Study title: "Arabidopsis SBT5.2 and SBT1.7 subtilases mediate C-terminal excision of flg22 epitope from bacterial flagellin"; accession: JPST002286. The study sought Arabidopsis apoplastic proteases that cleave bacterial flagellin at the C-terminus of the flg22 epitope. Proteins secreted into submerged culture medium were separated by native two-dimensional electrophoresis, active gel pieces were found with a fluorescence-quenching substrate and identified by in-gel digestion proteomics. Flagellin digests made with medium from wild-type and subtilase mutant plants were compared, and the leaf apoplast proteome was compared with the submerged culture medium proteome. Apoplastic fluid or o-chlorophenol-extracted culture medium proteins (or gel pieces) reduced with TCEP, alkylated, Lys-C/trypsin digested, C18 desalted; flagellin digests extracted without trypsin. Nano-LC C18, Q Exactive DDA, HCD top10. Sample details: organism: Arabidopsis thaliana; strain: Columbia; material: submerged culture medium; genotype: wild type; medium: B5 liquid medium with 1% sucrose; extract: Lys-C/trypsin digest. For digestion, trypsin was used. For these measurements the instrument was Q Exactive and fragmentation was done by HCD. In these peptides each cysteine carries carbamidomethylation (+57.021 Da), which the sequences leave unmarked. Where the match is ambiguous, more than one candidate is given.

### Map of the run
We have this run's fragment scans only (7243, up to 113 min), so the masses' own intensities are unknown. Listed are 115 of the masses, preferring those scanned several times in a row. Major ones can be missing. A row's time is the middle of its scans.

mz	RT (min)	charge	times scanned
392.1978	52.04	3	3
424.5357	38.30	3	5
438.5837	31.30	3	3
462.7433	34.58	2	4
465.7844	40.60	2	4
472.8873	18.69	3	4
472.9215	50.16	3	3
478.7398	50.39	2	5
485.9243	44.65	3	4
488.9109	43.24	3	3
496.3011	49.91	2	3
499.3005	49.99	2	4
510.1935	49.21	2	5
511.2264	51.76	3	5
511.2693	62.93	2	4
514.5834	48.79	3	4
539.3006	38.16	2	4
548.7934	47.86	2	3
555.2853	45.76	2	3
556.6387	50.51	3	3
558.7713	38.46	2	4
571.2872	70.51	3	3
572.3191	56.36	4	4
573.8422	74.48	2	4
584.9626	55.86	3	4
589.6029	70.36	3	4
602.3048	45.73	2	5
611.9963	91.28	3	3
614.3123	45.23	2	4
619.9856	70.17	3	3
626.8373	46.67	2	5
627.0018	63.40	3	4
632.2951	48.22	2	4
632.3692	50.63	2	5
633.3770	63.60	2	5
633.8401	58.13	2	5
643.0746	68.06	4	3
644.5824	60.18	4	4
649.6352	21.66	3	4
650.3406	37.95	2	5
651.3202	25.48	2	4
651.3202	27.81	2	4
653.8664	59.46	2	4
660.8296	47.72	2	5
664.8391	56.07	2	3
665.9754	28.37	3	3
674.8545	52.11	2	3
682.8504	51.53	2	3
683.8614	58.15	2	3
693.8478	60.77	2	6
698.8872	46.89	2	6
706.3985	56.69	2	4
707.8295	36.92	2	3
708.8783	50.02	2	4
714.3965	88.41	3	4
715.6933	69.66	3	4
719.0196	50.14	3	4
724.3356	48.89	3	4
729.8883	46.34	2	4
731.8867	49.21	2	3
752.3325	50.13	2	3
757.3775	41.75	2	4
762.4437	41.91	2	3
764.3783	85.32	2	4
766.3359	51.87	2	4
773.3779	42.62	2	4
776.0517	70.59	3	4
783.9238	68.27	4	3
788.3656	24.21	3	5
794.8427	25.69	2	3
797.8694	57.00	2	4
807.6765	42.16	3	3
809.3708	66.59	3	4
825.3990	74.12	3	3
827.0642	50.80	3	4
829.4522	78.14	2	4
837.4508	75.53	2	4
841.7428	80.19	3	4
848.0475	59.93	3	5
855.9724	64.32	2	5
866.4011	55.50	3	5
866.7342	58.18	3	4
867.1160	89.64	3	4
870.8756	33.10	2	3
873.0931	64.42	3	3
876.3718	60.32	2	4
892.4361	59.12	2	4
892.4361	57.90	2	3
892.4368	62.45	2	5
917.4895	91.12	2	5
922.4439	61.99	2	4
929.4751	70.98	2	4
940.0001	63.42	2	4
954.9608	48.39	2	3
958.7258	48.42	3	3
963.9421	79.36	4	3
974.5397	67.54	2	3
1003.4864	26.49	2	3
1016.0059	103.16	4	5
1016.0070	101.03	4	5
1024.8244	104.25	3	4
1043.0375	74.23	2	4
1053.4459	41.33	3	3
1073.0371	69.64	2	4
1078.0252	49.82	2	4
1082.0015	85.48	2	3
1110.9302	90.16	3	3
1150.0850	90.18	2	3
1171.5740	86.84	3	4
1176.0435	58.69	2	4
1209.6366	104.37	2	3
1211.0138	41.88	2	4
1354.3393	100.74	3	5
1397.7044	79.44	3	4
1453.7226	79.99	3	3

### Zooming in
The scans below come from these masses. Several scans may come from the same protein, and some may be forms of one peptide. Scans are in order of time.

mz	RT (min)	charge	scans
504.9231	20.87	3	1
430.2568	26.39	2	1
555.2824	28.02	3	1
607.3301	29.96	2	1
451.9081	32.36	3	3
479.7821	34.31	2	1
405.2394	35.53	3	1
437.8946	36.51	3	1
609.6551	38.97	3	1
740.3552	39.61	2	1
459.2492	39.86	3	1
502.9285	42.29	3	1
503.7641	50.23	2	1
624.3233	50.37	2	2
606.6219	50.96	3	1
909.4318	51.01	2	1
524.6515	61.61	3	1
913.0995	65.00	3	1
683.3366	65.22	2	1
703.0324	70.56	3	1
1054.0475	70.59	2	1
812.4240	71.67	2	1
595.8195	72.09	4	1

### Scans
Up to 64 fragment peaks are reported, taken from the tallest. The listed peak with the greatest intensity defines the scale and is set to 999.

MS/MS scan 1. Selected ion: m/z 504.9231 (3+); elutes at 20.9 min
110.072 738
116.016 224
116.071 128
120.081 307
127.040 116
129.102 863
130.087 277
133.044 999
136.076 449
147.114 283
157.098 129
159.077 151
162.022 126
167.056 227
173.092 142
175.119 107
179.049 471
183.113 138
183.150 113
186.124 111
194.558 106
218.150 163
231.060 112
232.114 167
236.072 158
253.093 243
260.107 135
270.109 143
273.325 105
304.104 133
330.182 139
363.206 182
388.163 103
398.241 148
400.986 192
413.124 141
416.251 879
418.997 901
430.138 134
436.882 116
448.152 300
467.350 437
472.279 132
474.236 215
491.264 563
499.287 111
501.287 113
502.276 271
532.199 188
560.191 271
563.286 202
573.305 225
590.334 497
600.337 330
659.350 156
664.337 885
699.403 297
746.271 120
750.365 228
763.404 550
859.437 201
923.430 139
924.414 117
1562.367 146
Likeliest peptide: KYAQVCVTM(+15.99)PTAK
Reliability: 99%
Fragment matches:
- 129.10: y1-18
- 130.09: y1-17
- 133.04: C(cam) immonium
- 136.08: Y immonium
- 147.11: y1
- 218.15: y2
- 363.21: b3
- 398.24: y4-18
- 416.25: y4
- 474.24: b4-17
- 491.26: b4
- 499.29: y5-64
- 563.29: y5
- 573.31: b5-17
- 590.33: b5
- 600.34: y6-64
- 664.34: y6
- 699.40: y7-64
- 750.37: b6
- 763.40: y7
- 859.44: y8-64
- 923.43: y8

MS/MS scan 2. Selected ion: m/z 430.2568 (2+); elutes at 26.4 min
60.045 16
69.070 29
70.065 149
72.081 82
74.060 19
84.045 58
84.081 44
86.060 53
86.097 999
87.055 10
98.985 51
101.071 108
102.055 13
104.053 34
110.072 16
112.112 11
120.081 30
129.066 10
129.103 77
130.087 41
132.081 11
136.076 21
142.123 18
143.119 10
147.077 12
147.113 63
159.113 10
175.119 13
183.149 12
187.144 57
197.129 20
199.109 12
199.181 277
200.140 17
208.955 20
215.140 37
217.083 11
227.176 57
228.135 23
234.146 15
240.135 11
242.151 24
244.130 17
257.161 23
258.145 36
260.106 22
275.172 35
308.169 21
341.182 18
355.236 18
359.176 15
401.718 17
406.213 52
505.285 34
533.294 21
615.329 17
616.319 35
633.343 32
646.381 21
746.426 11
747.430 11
Likeliest peptide: LLQVMQK
Reliability: 99%
Fragment matches:
- 72.08: V immonium
- 84.05: Q-17 immonium
- 84.08: K-17 immonium
- 86.10: L/I immonium
- 101.07: Q immonium
- 104.05: M immonium
- 129.10: y1-18
- 130.09: y1-17
- 147.11: y1
- 199.18: a2
- 200.14: internal QV-28
- 227.18: b2
- 228.14: internal QV
- 242.15: internal LQ
- 257.16: y2-18
- 258.15: y2-17
- 260.11: internal MQ
- 275.17: y2
- 355.24: b3
- 359.18: internal QVM
- 406.21: y3
- 505.29: y4
- 616.32: y5-17
- 633.34: y5
- 746.43: y6

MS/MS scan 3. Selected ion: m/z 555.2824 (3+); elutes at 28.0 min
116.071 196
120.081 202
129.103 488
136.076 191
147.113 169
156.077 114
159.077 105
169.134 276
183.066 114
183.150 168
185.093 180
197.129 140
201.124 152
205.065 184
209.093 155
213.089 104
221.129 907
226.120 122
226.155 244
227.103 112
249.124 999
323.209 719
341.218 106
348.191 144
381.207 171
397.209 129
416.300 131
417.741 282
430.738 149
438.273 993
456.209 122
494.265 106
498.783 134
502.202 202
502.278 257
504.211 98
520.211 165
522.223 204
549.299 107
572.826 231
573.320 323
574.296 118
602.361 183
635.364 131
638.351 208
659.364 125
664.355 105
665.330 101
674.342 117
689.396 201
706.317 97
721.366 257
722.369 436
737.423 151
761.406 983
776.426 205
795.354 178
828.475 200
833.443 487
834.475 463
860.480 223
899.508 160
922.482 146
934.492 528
Likeliest peptide: M(+15.99)GDISPLTGSSGEIRK
Reliability: 99%
Fragment matches:
- 129.10: y1-18
- 147.11: y1
- 205.07: b2
- 416.30: y3
- 456.21: b5-64
- 502.20: b5-18
- 520.21: b5
- 572.83: y11^2+
- 602.36: y5
- 664.36: y13-17^2+
- 689.40: y6
- 776.43: y7
- 833.44: y8
- 934.49: y9

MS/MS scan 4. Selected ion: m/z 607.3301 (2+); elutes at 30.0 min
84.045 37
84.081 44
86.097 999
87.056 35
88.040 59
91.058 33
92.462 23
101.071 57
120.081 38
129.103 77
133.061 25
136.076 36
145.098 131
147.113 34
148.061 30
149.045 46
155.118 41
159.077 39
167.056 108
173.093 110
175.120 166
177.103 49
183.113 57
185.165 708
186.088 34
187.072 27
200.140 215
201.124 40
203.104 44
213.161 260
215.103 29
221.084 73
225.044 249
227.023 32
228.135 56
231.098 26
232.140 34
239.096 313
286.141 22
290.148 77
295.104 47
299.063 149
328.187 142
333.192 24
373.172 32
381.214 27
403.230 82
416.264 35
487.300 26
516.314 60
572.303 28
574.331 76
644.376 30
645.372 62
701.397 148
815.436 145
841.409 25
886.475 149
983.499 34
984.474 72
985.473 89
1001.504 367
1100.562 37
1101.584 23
Likeliest peptide: IVDANGQILDR
Reliability: 99%
Fragment matches:
- 84.05: Q-17 immonium
- 86.10: L/I immonium
- 87.06: N immonium
- 88.04: D immonium
- 101.07: Q immonium
- 159.08: internal DA-28
- 175.12: y1
- 185.17: a2
- 186.09: internal AN
- 187.07: internal DA
- 213.16: b2
- 215.10: internal VD
- 286.14: internal VDA
- 290.15: y2
- 328.19: b3
- 381.21: b4-18
- 403.23: y3
- 516.31: y4
- 644.38: y5
- 701.40: y6
- 815.44: y7
- 886.48: y8
- 983.50: y9-18
- 984.47: y9-17
- 1001.50: y9
- 1100.56: y10

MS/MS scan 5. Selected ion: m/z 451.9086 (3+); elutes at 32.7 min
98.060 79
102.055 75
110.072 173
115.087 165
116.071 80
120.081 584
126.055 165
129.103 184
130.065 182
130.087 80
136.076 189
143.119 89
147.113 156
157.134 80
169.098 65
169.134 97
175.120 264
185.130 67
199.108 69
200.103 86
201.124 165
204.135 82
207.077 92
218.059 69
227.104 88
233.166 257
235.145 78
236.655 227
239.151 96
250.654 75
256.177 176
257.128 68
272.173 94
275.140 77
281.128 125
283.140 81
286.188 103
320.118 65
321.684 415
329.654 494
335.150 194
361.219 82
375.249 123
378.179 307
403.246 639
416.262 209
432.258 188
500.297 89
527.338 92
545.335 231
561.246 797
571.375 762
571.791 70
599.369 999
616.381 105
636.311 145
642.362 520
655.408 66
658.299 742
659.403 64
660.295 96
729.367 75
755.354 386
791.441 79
Likeliest peptide: VRFPVPPPECR
Reliability: 99%
Fragment matches:
- 102.06: E immonium
- 120.08: F immonium
- 175.12: y1
- 199.11: internal PE-28
- 227.10: internal PE
- 239.15: b2-17
- 250.65: b4^2+
- 256.18: b2
- 281.13: y4^2+
- 329.65: y5^2+
- 335.15: y2
- 375.25: a3
- 378.18: y6^2+
- 403.25: b3
- 500.30: b4
- 561.25: y4
- 571.38: a5
- 599.37: b5
- 658.30: y5
- 755.35: y6

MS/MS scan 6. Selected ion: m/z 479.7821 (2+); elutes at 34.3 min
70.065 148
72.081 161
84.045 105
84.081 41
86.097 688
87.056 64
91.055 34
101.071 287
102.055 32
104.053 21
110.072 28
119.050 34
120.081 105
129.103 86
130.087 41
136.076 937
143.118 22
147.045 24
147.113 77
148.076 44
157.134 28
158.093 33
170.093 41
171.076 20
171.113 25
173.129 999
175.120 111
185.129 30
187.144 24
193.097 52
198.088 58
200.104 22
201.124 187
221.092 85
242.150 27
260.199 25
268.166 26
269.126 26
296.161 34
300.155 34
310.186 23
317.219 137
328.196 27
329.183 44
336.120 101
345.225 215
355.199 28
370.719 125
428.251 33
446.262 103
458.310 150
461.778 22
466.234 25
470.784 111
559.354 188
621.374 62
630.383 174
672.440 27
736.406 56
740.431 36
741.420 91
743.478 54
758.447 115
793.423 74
Likeliest peptide: SLQAIEGLK
Reliability: 99%
Fragment matches:
- 84.05: E-18 immonium
- 84.08: K-17 immonium
- 86.10: L/I immonium
- 101.07: Q immonium
- 102.06: E immonium
- 129.10: y1-18
- 130.09: y1-17
- 143.12: internal GL-28
- 147.11: y1
- 157.13: internal AI-28
- 171.11: internal GL
- 173.13: a2
- 185.13: internal AI
- 200.10: internal QA
- 201.12: b2
- 242.15: internal LQ
- 260.20: y2
- 300.16: internal IEG
- 317.22: y3
- 329.18: b3
- 370.72: y7-18^2+
- 428.25: y4-18
- 446.26: y4
- 470.78: p-18^2+
- 559.35: y5
- 630.38: y6
- 740.43: y7-18
- 741.42: y7-17
- 758.45: y7
Likely also present: YGDYIGIR, 2+, precursor 478.75. Ions: y1 175.12, b2 221.09, b3 336.12, y3 345.23, y4 458.31, y5 621.37, y6 736.41, y7 793.42

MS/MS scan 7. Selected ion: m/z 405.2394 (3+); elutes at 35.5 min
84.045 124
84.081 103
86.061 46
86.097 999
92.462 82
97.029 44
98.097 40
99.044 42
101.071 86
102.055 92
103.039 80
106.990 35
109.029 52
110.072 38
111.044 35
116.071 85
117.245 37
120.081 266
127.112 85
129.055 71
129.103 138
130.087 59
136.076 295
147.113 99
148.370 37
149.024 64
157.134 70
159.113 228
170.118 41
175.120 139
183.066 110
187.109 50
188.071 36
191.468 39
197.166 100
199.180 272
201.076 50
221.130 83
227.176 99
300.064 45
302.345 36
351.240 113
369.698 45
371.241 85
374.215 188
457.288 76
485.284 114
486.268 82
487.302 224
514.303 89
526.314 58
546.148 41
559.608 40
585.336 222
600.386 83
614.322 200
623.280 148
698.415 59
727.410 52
Likeliest peptide: SRGALELLQAR
Reliability: 75%
Fragment matches:
- 84.05: E-18 immonium
- 86.10: L/I immonium
- 101.07: Q immonium
- 102.06: E immonium
- 175.12: y1
- 374.22: y3
- 457.29: a5
- 485.28: b5
- 487.30: y4
- 600.39: y5
- 614.32: b6
- 727.41: b7

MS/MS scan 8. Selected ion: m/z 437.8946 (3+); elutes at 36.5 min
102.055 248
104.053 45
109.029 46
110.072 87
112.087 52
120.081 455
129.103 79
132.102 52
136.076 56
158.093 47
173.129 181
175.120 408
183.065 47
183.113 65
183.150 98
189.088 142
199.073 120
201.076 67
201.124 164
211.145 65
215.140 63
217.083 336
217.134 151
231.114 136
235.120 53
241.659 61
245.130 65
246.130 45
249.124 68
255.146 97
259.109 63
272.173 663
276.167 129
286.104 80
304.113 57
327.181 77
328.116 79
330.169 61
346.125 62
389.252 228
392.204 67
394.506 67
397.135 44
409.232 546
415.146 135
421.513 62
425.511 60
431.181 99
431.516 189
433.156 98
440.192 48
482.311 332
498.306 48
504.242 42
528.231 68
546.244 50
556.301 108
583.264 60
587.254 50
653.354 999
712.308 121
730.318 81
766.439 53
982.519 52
Likeliest peptide: ISESEIPFPHR
Reliability: 98%
Fragment matches:
- 102.06: E immonium
- 110.07: H immonium
- 112.09: R-17 immonium
- 120.08: F immonium
- 158.09: y1-17
- 173.13: a2
- 175.12: y1
- 183.11: b2-18
- 183.15: internal IP-28
- 189.09: internal SE-28
- 199.07: internal SE-18
- 201.12: b2
- 211.15: internal IP
- 217.08: internal SE
- 217.13: internal PF-28
- 235.12: internal PH
- 245.13: internal PF
- 286.10: internal SES-18
- 304.11: internal SES
- 327.18: y5^2+
- 328.12: internal ESE-18
- 330.17: b3
- 346.13: internal ESE
- 392.20: y3-17
- 409.23: y3
- 433.16: internal SESE
- 528.23: b5-18
- 546.24: b5
- 556.30: y4
- 653.35: y5
- 766.44: y6
- 982.52: y8

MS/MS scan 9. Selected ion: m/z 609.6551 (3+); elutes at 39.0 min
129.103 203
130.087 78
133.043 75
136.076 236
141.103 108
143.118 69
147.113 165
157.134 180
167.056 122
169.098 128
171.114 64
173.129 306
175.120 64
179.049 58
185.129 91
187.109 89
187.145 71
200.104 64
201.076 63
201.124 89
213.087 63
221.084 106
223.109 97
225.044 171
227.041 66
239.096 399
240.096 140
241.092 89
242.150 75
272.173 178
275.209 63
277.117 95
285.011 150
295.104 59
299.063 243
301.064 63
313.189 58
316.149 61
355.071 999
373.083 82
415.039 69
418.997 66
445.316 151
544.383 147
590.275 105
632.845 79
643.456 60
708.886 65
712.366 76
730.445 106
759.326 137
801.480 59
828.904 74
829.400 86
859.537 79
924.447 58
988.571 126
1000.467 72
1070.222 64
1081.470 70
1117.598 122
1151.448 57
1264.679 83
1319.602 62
Likeliest peptide: IAQSYFEEDTVVAVKK
Reliability: 99%
Fragment matches:
- 129.10: y1-18
- 130.09: y1-17
- 136.08: Y immonium
- 147.11: y1
- 157.13: a2
- 185.13: b2
- 275.21: y2
- 313.19: b3
- 445.32: y4
- 544.38: y5
- 632.85: y11^2+
- 643.46: y6
- 988.57: y9
- 1264.68: y11

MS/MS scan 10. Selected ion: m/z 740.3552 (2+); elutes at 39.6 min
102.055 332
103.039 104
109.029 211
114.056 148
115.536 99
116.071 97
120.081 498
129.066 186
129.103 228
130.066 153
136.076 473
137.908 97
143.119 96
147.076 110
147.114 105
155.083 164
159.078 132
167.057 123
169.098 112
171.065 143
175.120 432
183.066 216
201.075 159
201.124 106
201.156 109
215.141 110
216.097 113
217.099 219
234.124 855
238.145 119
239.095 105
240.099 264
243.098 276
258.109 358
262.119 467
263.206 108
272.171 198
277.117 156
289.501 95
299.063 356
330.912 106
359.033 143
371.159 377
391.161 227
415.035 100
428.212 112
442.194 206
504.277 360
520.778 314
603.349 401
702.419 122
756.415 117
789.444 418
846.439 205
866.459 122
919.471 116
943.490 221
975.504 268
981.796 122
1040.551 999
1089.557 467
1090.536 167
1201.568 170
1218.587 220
Likeliest peptide: NFENGESVVTLDR
Reliability: 99%
Fragment matches:
- 102.06: E immonium
- 120.08: F immonium
- 175.12: y1
- 234.12: a2
- 262.12: b2
- 391.16: b3
- 504.28: y4
- 603.35: y5
- 702.42: y6
- 789.44: y7
- 975.50: y9
- 1089.56: y10
- 1201.57: y11-17
- 1218.59: y11

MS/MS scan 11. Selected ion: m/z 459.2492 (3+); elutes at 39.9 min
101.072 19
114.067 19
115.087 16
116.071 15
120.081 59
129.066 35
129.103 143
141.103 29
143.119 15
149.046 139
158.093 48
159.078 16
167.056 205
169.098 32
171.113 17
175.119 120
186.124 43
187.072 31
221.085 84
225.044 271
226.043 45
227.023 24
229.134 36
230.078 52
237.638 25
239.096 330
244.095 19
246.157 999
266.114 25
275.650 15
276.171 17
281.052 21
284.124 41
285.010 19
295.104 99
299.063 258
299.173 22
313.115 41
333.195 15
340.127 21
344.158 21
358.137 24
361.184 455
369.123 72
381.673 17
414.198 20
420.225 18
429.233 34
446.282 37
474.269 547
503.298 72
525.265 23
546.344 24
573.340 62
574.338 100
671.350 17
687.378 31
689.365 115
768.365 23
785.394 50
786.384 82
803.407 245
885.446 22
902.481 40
Likeliest peptide: KFGLGADNVLDAR
Reliability: 95%
Fragment matches:
- 101.07: internal GA-28
- 120.08: F immonium
- 129.07: internal GA
- 143.12: internal GL-28
- 158.09: y1-17
- 159.08: internal AD-28
- 171.11: internal GL
- 175.12: y1
- 187.07: internal AD
- 229.13: y2-17
- 230.08: internal DN
- 237.64: y4^2+
- 244.10: internal GAD
- 246.16: y2
- 276.17: b2
- 299.17: internal GLGA
- 333.20: b3
- 344.16: y3-17
- 358.14: internal GADN
- 361.18: y3
- 446.28: b4
- 474.27: y4
- 503.30: b5
- 546.34: a6
- 573.34: y5
- 574.34: b6
- 671.35: b7-18
- 687.38: y6
- 689.37: b7
- 785.39: b8-18
- 786.38: b8-17
- 803.41: b8
- 885.45: b9-17
- 902.48: b9

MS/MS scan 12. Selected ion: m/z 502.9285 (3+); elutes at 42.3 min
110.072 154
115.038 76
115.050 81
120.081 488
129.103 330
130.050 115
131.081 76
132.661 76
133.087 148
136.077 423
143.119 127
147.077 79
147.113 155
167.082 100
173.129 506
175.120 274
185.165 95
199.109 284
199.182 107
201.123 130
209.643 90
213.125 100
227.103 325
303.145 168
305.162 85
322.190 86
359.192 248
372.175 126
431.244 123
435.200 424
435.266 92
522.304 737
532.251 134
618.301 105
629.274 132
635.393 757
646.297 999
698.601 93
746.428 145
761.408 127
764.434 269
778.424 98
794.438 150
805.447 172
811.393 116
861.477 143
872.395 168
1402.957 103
Likeliest peptide: YRDPNPEISLFR
Reliability: 99%
Fragment matches:
- 120.08: F immonium
- 136.08: Y immonium
- 173.13: internal IS-28
- 175.12: y1
- 199.11: internal PE-28
- 201.12: internal IS
- 227.10: internal PE
- 303.15: b2-17
- 305.16: y2-17
- 322.19: y2
- 372.18: b6^2+
- 431.24: y7^2+
- 435.20: b3
- 435.27: y3
- 522.30: y4
- 532.25: b4
- 618.30: a5
- 629.27: b5-17
- 635.39: y5
- 646.30: b5
- 746.43: y6-18
- 764.43: y6
- 861.48: y7
- 872.40: b7

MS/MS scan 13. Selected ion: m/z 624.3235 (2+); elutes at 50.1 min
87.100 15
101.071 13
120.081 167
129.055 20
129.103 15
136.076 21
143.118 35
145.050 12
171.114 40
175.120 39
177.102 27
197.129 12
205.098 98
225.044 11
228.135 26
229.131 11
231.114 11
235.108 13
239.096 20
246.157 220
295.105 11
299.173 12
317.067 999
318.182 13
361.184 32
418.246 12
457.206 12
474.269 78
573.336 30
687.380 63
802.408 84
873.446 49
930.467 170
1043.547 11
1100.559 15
Against scan 11, this peptide measures about 128.09 Da lighter. Shared peaks include that scan's y1, y2, y3, y4, y5 and y6. Shifted by that mass: scan 11's b3 to 205.10 (b2 here), b4 to 318.18 (b3 here).
Likeliest peptide: FGLGADNVLDAR
Reliability: 95%
Fragment matches:
- 120.08: F immonium
- 143.12: internal GL-28
- 171.11: internal GL
- 175.12: y1
- 177.10: a2
- 205.10: b2
- 228.14: internal GLG
- 229.13: y2-17
- 246.16: y2
- 299.17: internal GLGA
- 318.18: b3
- 361.18: y3
- 474.27: y4
- 573.34: y5
- 687.38: y6
- 802.41: y7
- 873.45: y8
- 930.47: y9
- 1043.55: y10

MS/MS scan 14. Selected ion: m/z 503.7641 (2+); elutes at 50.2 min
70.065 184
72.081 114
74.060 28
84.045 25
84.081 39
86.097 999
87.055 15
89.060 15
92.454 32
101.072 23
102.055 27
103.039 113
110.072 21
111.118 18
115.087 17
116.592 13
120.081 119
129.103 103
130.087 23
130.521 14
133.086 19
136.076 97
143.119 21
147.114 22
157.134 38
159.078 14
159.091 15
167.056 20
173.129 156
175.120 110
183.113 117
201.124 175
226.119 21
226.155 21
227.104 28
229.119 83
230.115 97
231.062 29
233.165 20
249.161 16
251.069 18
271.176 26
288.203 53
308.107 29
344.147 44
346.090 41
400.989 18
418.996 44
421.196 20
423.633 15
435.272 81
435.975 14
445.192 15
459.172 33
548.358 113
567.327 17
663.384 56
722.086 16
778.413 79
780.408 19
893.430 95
Likeliest peptide: LDDDLFIR
Reliability: 99%
Fragment matches:
- 86.10: L/I immonium
- 120.08: F immonium
- 175.12: y1
- 201.12: a2
- 229.12: b2
- 231.06: internal DD
- 271.18: y2-17
- 288.20: y2
- 344.15: b3
- 346.09: internal DDD
- 435.27: y3
- 459.17: b4
- 548.36: y4
- 663.38: y5
- 778.41: y6
- 893.43: y7

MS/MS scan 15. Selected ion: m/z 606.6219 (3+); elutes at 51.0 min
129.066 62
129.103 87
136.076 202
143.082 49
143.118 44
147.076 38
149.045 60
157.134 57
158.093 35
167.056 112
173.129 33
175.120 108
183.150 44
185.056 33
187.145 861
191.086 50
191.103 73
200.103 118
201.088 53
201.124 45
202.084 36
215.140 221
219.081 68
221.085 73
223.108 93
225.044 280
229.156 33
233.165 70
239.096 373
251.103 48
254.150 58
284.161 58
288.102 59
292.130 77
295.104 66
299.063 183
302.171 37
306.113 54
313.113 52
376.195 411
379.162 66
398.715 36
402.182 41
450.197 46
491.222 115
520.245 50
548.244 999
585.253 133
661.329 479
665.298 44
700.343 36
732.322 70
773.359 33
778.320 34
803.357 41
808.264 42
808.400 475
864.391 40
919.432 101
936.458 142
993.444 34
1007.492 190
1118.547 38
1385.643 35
Likeliest peptide: TISMSYQAQFLGDSNR
Reliability: 99%
Fragment matches:
- 136.08: Y immonium
- 158.09: y1-17
- 173.13: internal IS-28
- 175.12: y1
- 187.15: a2
- 191.09: internal SM-28
- 200.10: internal QA
- 201.12: internal IS
- 202.08: internal SN
- 215.14: b2
- 219.08: internal SM
- 223.11: internal SY-28
- 251.10: internal SY
- 284.16: b3-18
- 288.10: internal SMS-18
- 292.13: internal YQ
- 302.17: b3
- 306.11: internal SMS
- 376.20: y3
- 379.16: internal SYQ
- 450.20: internal SYQA
- 491.22: y4
- 520.25: b5
- 548.24: y5
- 661.33: y6
- 665.30: b6-18
- 808.40: y7
- 864.39: b8-18
- 919.43: y8-17
- 936.46: y8
- 993.44: b9-17
- 1007.49: y9
- 1385.64: y12

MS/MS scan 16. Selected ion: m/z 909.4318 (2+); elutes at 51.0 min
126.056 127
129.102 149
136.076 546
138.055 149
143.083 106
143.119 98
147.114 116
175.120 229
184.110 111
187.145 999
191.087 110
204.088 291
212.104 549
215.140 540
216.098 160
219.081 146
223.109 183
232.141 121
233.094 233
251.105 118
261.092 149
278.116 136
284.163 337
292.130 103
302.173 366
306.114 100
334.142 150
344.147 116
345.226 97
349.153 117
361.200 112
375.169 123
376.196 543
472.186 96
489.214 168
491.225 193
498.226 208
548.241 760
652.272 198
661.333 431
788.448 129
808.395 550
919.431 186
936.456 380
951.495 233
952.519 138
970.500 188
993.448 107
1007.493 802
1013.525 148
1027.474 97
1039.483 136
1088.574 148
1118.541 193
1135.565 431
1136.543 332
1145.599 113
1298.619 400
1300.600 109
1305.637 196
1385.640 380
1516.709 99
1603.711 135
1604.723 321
Same neutral mass as scan 15, at another charge and at about the same time. Shared peaks include that scan's y3, y4, y5, y6, y7, y8, y9 and y12.
Likeliest peptide: TISMSYQAQFLGDSNR
Reliability: 99%
Fragment matches:
- 136.08: Y immonium
- 175.12: y1
- 187.15: a2
- 191.09: internal SM-28
- 215.14: b2
- 219.08: internal SM
- 223.11: internal SY-28
- 233.09: internal SY-18
- 251.11: internal SY
- 284.16: b3-18
- 292.13: internal YQ
- 302.17: b3
- 306.11: internal SMS
- 376.20: y3
- 491.23: y4
- 548.24: y5
- 661.33: y6
- 808.40: y7
- 919.43: y8-17
- 936.46: y8
- 993.45: b9-17
- 1007.49: y9
- 1118.54: y10-17
- 1135.57: y10
- 1298.62: y11
- 1385.64: y12
- 1516.71: y13
- 1603.71: y14

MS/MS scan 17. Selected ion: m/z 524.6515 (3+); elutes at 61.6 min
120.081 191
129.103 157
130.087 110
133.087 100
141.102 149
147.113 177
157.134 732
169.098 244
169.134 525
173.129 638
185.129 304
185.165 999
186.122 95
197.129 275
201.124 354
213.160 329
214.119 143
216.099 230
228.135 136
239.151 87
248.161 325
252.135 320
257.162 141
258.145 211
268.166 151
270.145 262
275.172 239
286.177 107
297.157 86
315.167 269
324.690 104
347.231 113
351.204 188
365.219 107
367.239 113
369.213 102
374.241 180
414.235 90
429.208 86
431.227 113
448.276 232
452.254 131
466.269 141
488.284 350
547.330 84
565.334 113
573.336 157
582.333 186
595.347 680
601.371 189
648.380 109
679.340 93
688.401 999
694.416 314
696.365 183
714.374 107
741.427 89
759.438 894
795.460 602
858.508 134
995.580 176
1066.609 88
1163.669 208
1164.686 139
Likeliest peptide: LVPVPATVTVFTVTK
Reliability: 99%
Fragment matches:
- 120.08: F immonium
- 129.10: y1-18
- 130.09: y1-17
- 147.11: y1
- 185.17: a2
- 213.16: b2
- 248.16: y2
- 252.14: internal PAT-18
- 268.17: internal VPA
- 270.15: internal PAT
- 347.23: y3
- 365.22: internal PVPA
- 369.21: internal VPAT
- 448.28: y4
- 466.27: internal PVPAT
- 565.33: internal PVPATV
- 573.34: y11-18^2+
- 582.33: y11^2+
- 595.35: y5
- 694.42: y6
- 795.46: y7
- 995.58: y9
- 1066.61: y10
- 1163.67: y11
Likely also present: ALTVNTNVASLNVQK, 3+, precursor 524.63. Ions: b2 185.13, y2 275.17, b3 286.18, y3 374.24, y4 488.28, y5 601.37, y6 688.40, y7 759.44, y8 858.51

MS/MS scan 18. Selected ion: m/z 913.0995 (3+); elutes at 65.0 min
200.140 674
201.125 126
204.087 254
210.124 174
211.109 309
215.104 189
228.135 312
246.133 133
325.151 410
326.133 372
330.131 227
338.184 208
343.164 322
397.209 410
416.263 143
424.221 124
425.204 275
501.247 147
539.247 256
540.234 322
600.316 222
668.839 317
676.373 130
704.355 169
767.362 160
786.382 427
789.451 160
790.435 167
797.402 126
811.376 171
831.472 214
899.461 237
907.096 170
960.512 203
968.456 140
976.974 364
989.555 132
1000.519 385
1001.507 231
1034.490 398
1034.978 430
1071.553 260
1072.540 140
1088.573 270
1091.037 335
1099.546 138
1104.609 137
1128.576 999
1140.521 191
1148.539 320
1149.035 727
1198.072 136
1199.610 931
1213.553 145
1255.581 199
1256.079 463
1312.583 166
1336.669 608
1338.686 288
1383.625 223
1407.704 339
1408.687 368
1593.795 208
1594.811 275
Likeliest peptide: QVDVDLDSNSAWAHAGATIGEVYYR
Reliability: 99%
Fragment matches:
- 200.14: a2
- 210.12: b2-18
- 211.11: b2-17
- 215.10: internal VD
- 228.14: b2
- 325.15: b3-18
- 326.13: b3-17
- 330.13: internal DVD
- 338.18: y2
- 343.16: b3
- 424.22: b4-18
- 425.20: b4-17
- 501.25: y3
- 539.25: b5-18
- 540.23: b5-17
- 600.32: y4
- 668.84: y12^2+
- 704.36: y13^2+
- 767.36: b7-18
- 786.38: y6
- 797.40: y14^2+
- 899.46: y7
- 907.10: p-18^3+
- 968.46: y18-17^2+
- 976.97: y18^2+
- 1000.52: y8
- 1034.49: y19^2+
- 1071.55: y9
- 1091.04: y20^2+
- 1128.58: y10
- 1148.54: y21^2+
- 1149.04: y21^2+ 13C
- 1198.07: y22^2+
- 1199.61: y11
- 1255.58: y23^2+
- 1256.08: y23^2+ 13C
- 1312.58: b12-18
- 1336.67: y12
- 1383.63: b13-18
- 1407.70: y13
- 1593.80: y14
- 1594.81: y14 13C

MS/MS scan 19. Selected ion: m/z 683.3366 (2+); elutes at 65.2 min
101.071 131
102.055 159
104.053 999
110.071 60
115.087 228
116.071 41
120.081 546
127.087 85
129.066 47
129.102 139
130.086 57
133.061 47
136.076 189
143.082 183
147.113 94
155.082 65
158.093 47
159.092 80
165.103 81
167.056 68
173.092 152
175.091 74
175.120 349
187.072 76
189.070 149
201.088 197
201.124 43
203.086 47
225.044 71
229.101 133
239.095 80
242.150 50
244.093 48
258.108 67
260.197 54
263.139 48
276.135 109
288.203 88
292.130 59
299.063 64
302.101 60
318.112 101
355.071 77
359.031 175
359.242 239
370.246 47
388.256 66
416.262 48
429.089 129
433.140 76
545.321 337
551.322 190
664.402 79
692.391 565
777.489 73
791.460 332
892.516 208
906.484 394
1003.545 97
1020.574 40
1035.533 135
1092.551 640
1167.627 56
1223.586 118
Likeliest peptide: AAMGEDVFWAIR
Reliability: 99%
Fragment matches:
- 102.06: E immonium
- 104.05: M immonium
- 115.09: a2
- 120.08: F immonium
- 143.08: b2
- 158.09: y1-17
- 159.09: W immonium
- 175.09: internal AM-28
- 175.12: y1
- 187.07: internal GE
- 189.07: internal MG
- 203.09: internal AM
- 288.20: y2
- 302.10: internal GED
- 318.11: internal MGE
- 359.24: y3
- 433.14: internal MGED
- 545.32: y4
- 692.39: y5
- 791.46: y6
- 906.48: y7
- 1035.53: y8
- 1092.55: y9
- 1223.59: y10

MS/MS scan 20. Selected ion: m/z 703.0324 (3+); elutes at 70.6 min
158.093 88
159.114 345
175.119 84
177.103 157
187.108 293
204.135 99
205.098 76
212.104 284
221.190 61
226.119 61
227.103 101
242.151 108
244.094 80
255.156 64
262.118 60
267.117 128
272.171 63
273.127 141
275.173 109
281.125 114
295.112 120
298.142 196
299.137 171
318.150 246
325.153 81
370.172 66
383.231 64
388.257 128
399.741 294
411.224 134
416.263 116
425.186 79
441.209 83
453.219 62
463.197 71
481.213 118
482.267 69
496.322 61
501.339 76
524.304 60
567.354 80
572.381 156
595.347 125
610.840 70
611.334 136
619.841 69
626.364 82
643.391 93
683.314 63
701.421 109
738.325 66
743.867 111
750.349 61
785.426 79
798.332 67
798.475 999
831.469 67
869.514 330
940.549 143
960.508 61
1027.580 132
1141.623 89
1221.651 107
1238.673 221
Likeliest peptide: SVMYIAGFPNSAAPEALLAGK
Reliability: 99%
Fragment matches:
- 159.11: a2
- 177.10: internal GF-28
- 187.11: b2
- 204.14: y2
- 205.10: internal GF
- 212.10: internal PN
- 227.10: internal PE
- 242.15: internal IAG
- 267.12: internal MY-28
- 275.17: y3
- 281.13: internal PNS-18
- 295.11: internal MY
- 298.14: internal APE
- 299.14: internal PNS
- 318.15: b3
- 370.17: internal PNSA
- 388.26: y4
- 399.74: y8^2+
- 411.22: internal PEAL
- 441.21: internal PNSAA
- 453.22: a4
- 481.21: b4
- 501.34: y5
- 572.38: y6
- 595.35: internal PEALLA
- 610.84: y13-18^2+
- 611.33: y13-17^2+
- 619.84: y13^2+
- 701.42: y7
- 798.48: y8
- 869.51: y9
- 940.55: y10
- 1027.58: y11
- 1141.62: y12
- 1221.65: y13-17
- 1238.67: y13

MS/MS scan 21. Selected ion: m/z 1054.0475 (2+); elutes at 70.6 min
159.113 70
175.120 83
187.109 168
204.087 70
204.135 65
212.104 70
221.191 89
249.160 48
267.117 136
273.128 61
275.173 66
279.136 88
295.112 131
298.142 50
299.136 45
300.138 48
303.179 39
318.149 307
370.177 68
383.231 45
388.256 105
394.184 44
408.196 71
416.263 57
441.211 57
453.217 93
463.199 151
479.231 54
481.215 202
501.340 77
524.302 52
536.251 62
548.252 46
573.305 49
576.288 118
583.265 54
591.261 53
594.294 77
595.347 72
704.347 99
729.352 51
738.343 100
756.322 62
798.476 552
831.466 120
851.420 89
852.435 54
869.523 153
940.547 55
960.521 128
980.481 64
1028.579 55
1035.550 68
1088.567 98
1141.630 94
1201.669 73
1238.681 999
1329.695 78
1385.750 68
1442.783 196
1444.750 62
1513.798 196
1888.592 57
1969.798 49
The same neutral mass as scan 20, in a different charge state and at about the same time. Shared peaks include that scan's y3, y4, y5, y8, y9, y10, y12 and y13.
Likeliest peptide: SVMYIAGFPNSAAPEALLAGK
Reliability: 99%
Fragment matches:
- 159.11: a2
- 187.11: b2
- 204.14: y2
- 212.10: internal PN
- 267.12: internal MY-28
- 275.17: y3
- 295.11: internal MY
- 298.14: internal APE
- 299.14: internal PNS
- 300.14: b3-18
- 318.15: b3
- 370.18: internal PNSA
- 388.26: y4
- 394.18: internal VMY
- 408.20: internal MYI
- 441.21: internal PNSAA
- 453.22: a4
- 463.20: b4-18
- 479.23: internal MYIA
- 481.22: b4
- 501.34: y5
- 576.29: b5-18
- 594.29: b5
- 595.35: internal PEALLA
- 704.35: b7-18
- 798.48: y8
- 851.42: b8-18
- 869.52: y9
- 940.55: y10
- 1141.63: y12
- 1238.68: y13
- 1385.75: y14
- 1442.78: y15
- 1513.80: y16

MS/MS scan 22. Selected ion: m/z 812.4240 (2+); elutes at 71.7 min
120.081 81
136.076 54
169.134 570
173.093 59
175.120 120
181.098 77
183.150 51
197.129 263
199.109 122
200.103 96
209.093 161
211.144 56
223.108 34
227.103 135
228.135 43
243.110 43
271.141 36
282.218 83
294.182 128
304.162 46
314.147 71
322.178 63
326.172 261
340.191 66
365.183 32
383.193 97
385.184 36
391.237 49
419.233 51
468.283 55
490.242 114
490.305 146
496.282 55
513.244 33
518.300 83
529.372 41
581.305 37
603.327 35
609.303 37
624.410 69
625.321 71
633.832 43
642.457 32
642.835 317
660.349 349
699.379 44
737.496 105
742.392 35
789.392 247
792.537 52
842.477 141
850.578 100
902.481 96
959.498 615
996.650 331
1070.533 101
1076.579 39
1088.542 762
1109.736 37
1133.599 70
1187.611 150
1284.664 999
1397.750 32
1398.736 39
Likeliest peptide: EPIPVEGLEGLWER
Reliability: 99%
Fragment matches:
- 169.13: internal PV-28
- 175.12: y1
- 183.15: internal PI-28
- 197.13: internal PV
- 199.11: a2
- 209.09: b2-18
- 211.14: internal PI
- 227.10: b2
- 304.16: y2
- 322.18: b3-18
- 326.17: internal PVE
- 340.19: b3
- 383.19: internal PVEG
- 419.23: b4-18
- 490.24: y3
- 496.28: internal PVEGL
- 518.30: b5-18
- 603.33: y4
- 625.32: internal PVEGLE
- 633.83: y11-18^2+
- 642.84: y11^2+
- 660.35: y5
- 699.38: y12^2+
- 789.39: y6
- 902.48: y7
- 959.50: y8
- 1070.53: y9-18
- 1088.54: y9
- 1187.61: y10
- 1284.66: y11
- 1397.75: y12

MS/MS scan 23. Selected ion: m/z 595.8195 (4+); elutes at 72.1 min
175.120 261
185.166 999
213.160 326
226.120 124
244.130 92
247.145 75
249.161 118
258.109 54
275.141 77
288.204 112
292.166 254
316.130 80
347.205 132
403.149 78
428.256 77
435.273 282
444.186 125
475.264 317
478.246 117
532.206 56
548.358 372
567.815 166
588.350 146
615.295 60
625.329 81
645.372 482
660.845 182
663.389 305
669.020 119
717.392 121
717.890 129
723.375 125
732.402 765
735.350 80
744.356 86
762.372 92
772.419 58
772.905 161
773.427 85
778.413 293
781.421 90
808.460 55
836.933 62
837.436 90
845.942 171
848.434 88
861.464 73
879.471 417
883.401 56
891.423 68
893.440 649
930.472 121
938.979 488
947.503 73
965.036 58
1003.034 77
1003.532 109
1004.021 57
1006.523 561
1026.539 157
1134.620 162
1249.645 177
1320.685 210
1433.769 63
Against scan 14, this peptide measures about 1373.74 Da heavier. The peaks in common include scan 14's y1, y2, y3, y4, y5, y6 and y7.
Likeliest peptide: VLYKWEQIADKLDDDLFIR
Reliability: 99%
Fragment matches:
- 175.12: y1
- 185.17: a2
- 213.16: b2
- 244.13: internal DK
- 258.11: internal EQ
- 288.20: y2
- 292.17: internal YK
- 316.13: internal WE
- 428.26: internal IADK
- 435.27: y3
- 444.19: internal WEQ
- 478.25: internal YKW
- 548.36: y4
- 567.82: y9^2+
- 625.33: y10^2+
- 645.37: y5-18
- 660.85: y11^2+
- 663.39: y5
- 669.02: y16^3+
- 717.39: y12^2+
- 717.89: y12^2+ 13C
- 723.38: y17^3+
- 772.42: y13-18^2+
- 772.91: y13-17^2+
- 778.41: y6
- 781.42: y13^2+
- 836.93: y14-18^2+
- 837.44: y14-18^2+ 13C
- 845.94: y14^2+
- 893.44: y7
- 930.47: b7-17
- 938.98: y15^2+
- 947.50: b7
- 1003.03: y16^2+
- 1003.53: y16^2+ 13C
- 1006.52: y8
- 1134.62: y9
- 1249.65: y10
- 1320.69: y11
- 1433.77: y12

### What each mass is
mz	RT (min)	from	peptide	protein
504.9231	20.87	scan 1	KYAQVCVTM(+15.99)PTAK	PSBT
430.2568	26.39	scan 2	LLQVMQK	MEE23
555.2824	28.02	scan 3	M(+15.99)GDISPLTGSSGEIRK	PER52
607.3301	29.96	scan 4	IVDANGQILDR	MEE23
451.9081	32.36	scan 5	VRFPVPPPECR	XTH5
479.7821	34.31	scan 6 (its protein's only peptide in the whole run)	SLQAIEGLK	groEL (rests on one peptide)
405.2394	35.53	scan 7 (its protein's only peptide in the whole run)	SRGALELLQAR (uncertain)	arsC, if the peptide is right (rests on one peptide)
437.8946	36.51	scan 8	ISESEIPFPHR	MEE23
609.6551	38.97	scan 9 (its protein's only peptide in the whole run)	IAQSYFEEDTVVAVKK	ENDO3 (rests on one peptide)
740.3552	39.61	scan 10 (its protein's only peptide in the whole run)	NFENGESVVTLDR	ENODL1 (rests on one peptide)
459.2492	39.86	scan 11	KFGLGADNVLDAR	MEE23 (or a close relative)
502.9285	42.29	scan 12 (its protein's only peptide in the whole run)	YRDPNPEISLFR	PAP20 (rests on one peptide)
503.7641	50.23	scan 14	LDDDLFIR	MEE23
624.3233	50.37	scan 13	FGLGADNVLDAR	MEE23 (or a close relative)
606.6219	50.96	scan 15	TISMSYQAQFLGDSNR	MEE23
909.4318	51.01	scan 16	TISMSYQAQFLGDSNR	MEE23
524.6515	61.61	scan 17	LVPVPATVTVFTVTK	MEE23
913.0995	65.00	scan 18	QVDVDLDSNSAWAHAGATIGEVYYR	MEE23
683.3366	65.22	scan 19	AAMGEDVFWAIR	MEE23 (or a close relative)
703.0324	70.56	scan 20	SVMYIAGFPNSAAPEALLAGK	MEE23
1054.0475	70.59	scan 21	SVMYIAGFPNSAAPEALLAGK	MEE23
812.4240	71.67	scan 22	EPIPVEGLEGLWER	MEE23
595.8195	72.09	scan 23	VLYKWEQIADKLDDDLFIR	MEE23

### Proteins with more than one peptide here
- Scans 2, 4, 8, 11, 13, 14, 15, 16, 17, 18, 19, 20, 21, 22 and 23: 13 peptides of Monolignol oxidoreductase AtBBE-like 15 (MEE23, O64743, Arabidopsis thaliana). These scans cover residues 140-164, 199-234, 251-265, 274-292, 308-330, 350-370, 386-399 and 420-430 of its 532 residues. 3 of the peptides could also come from a close relative.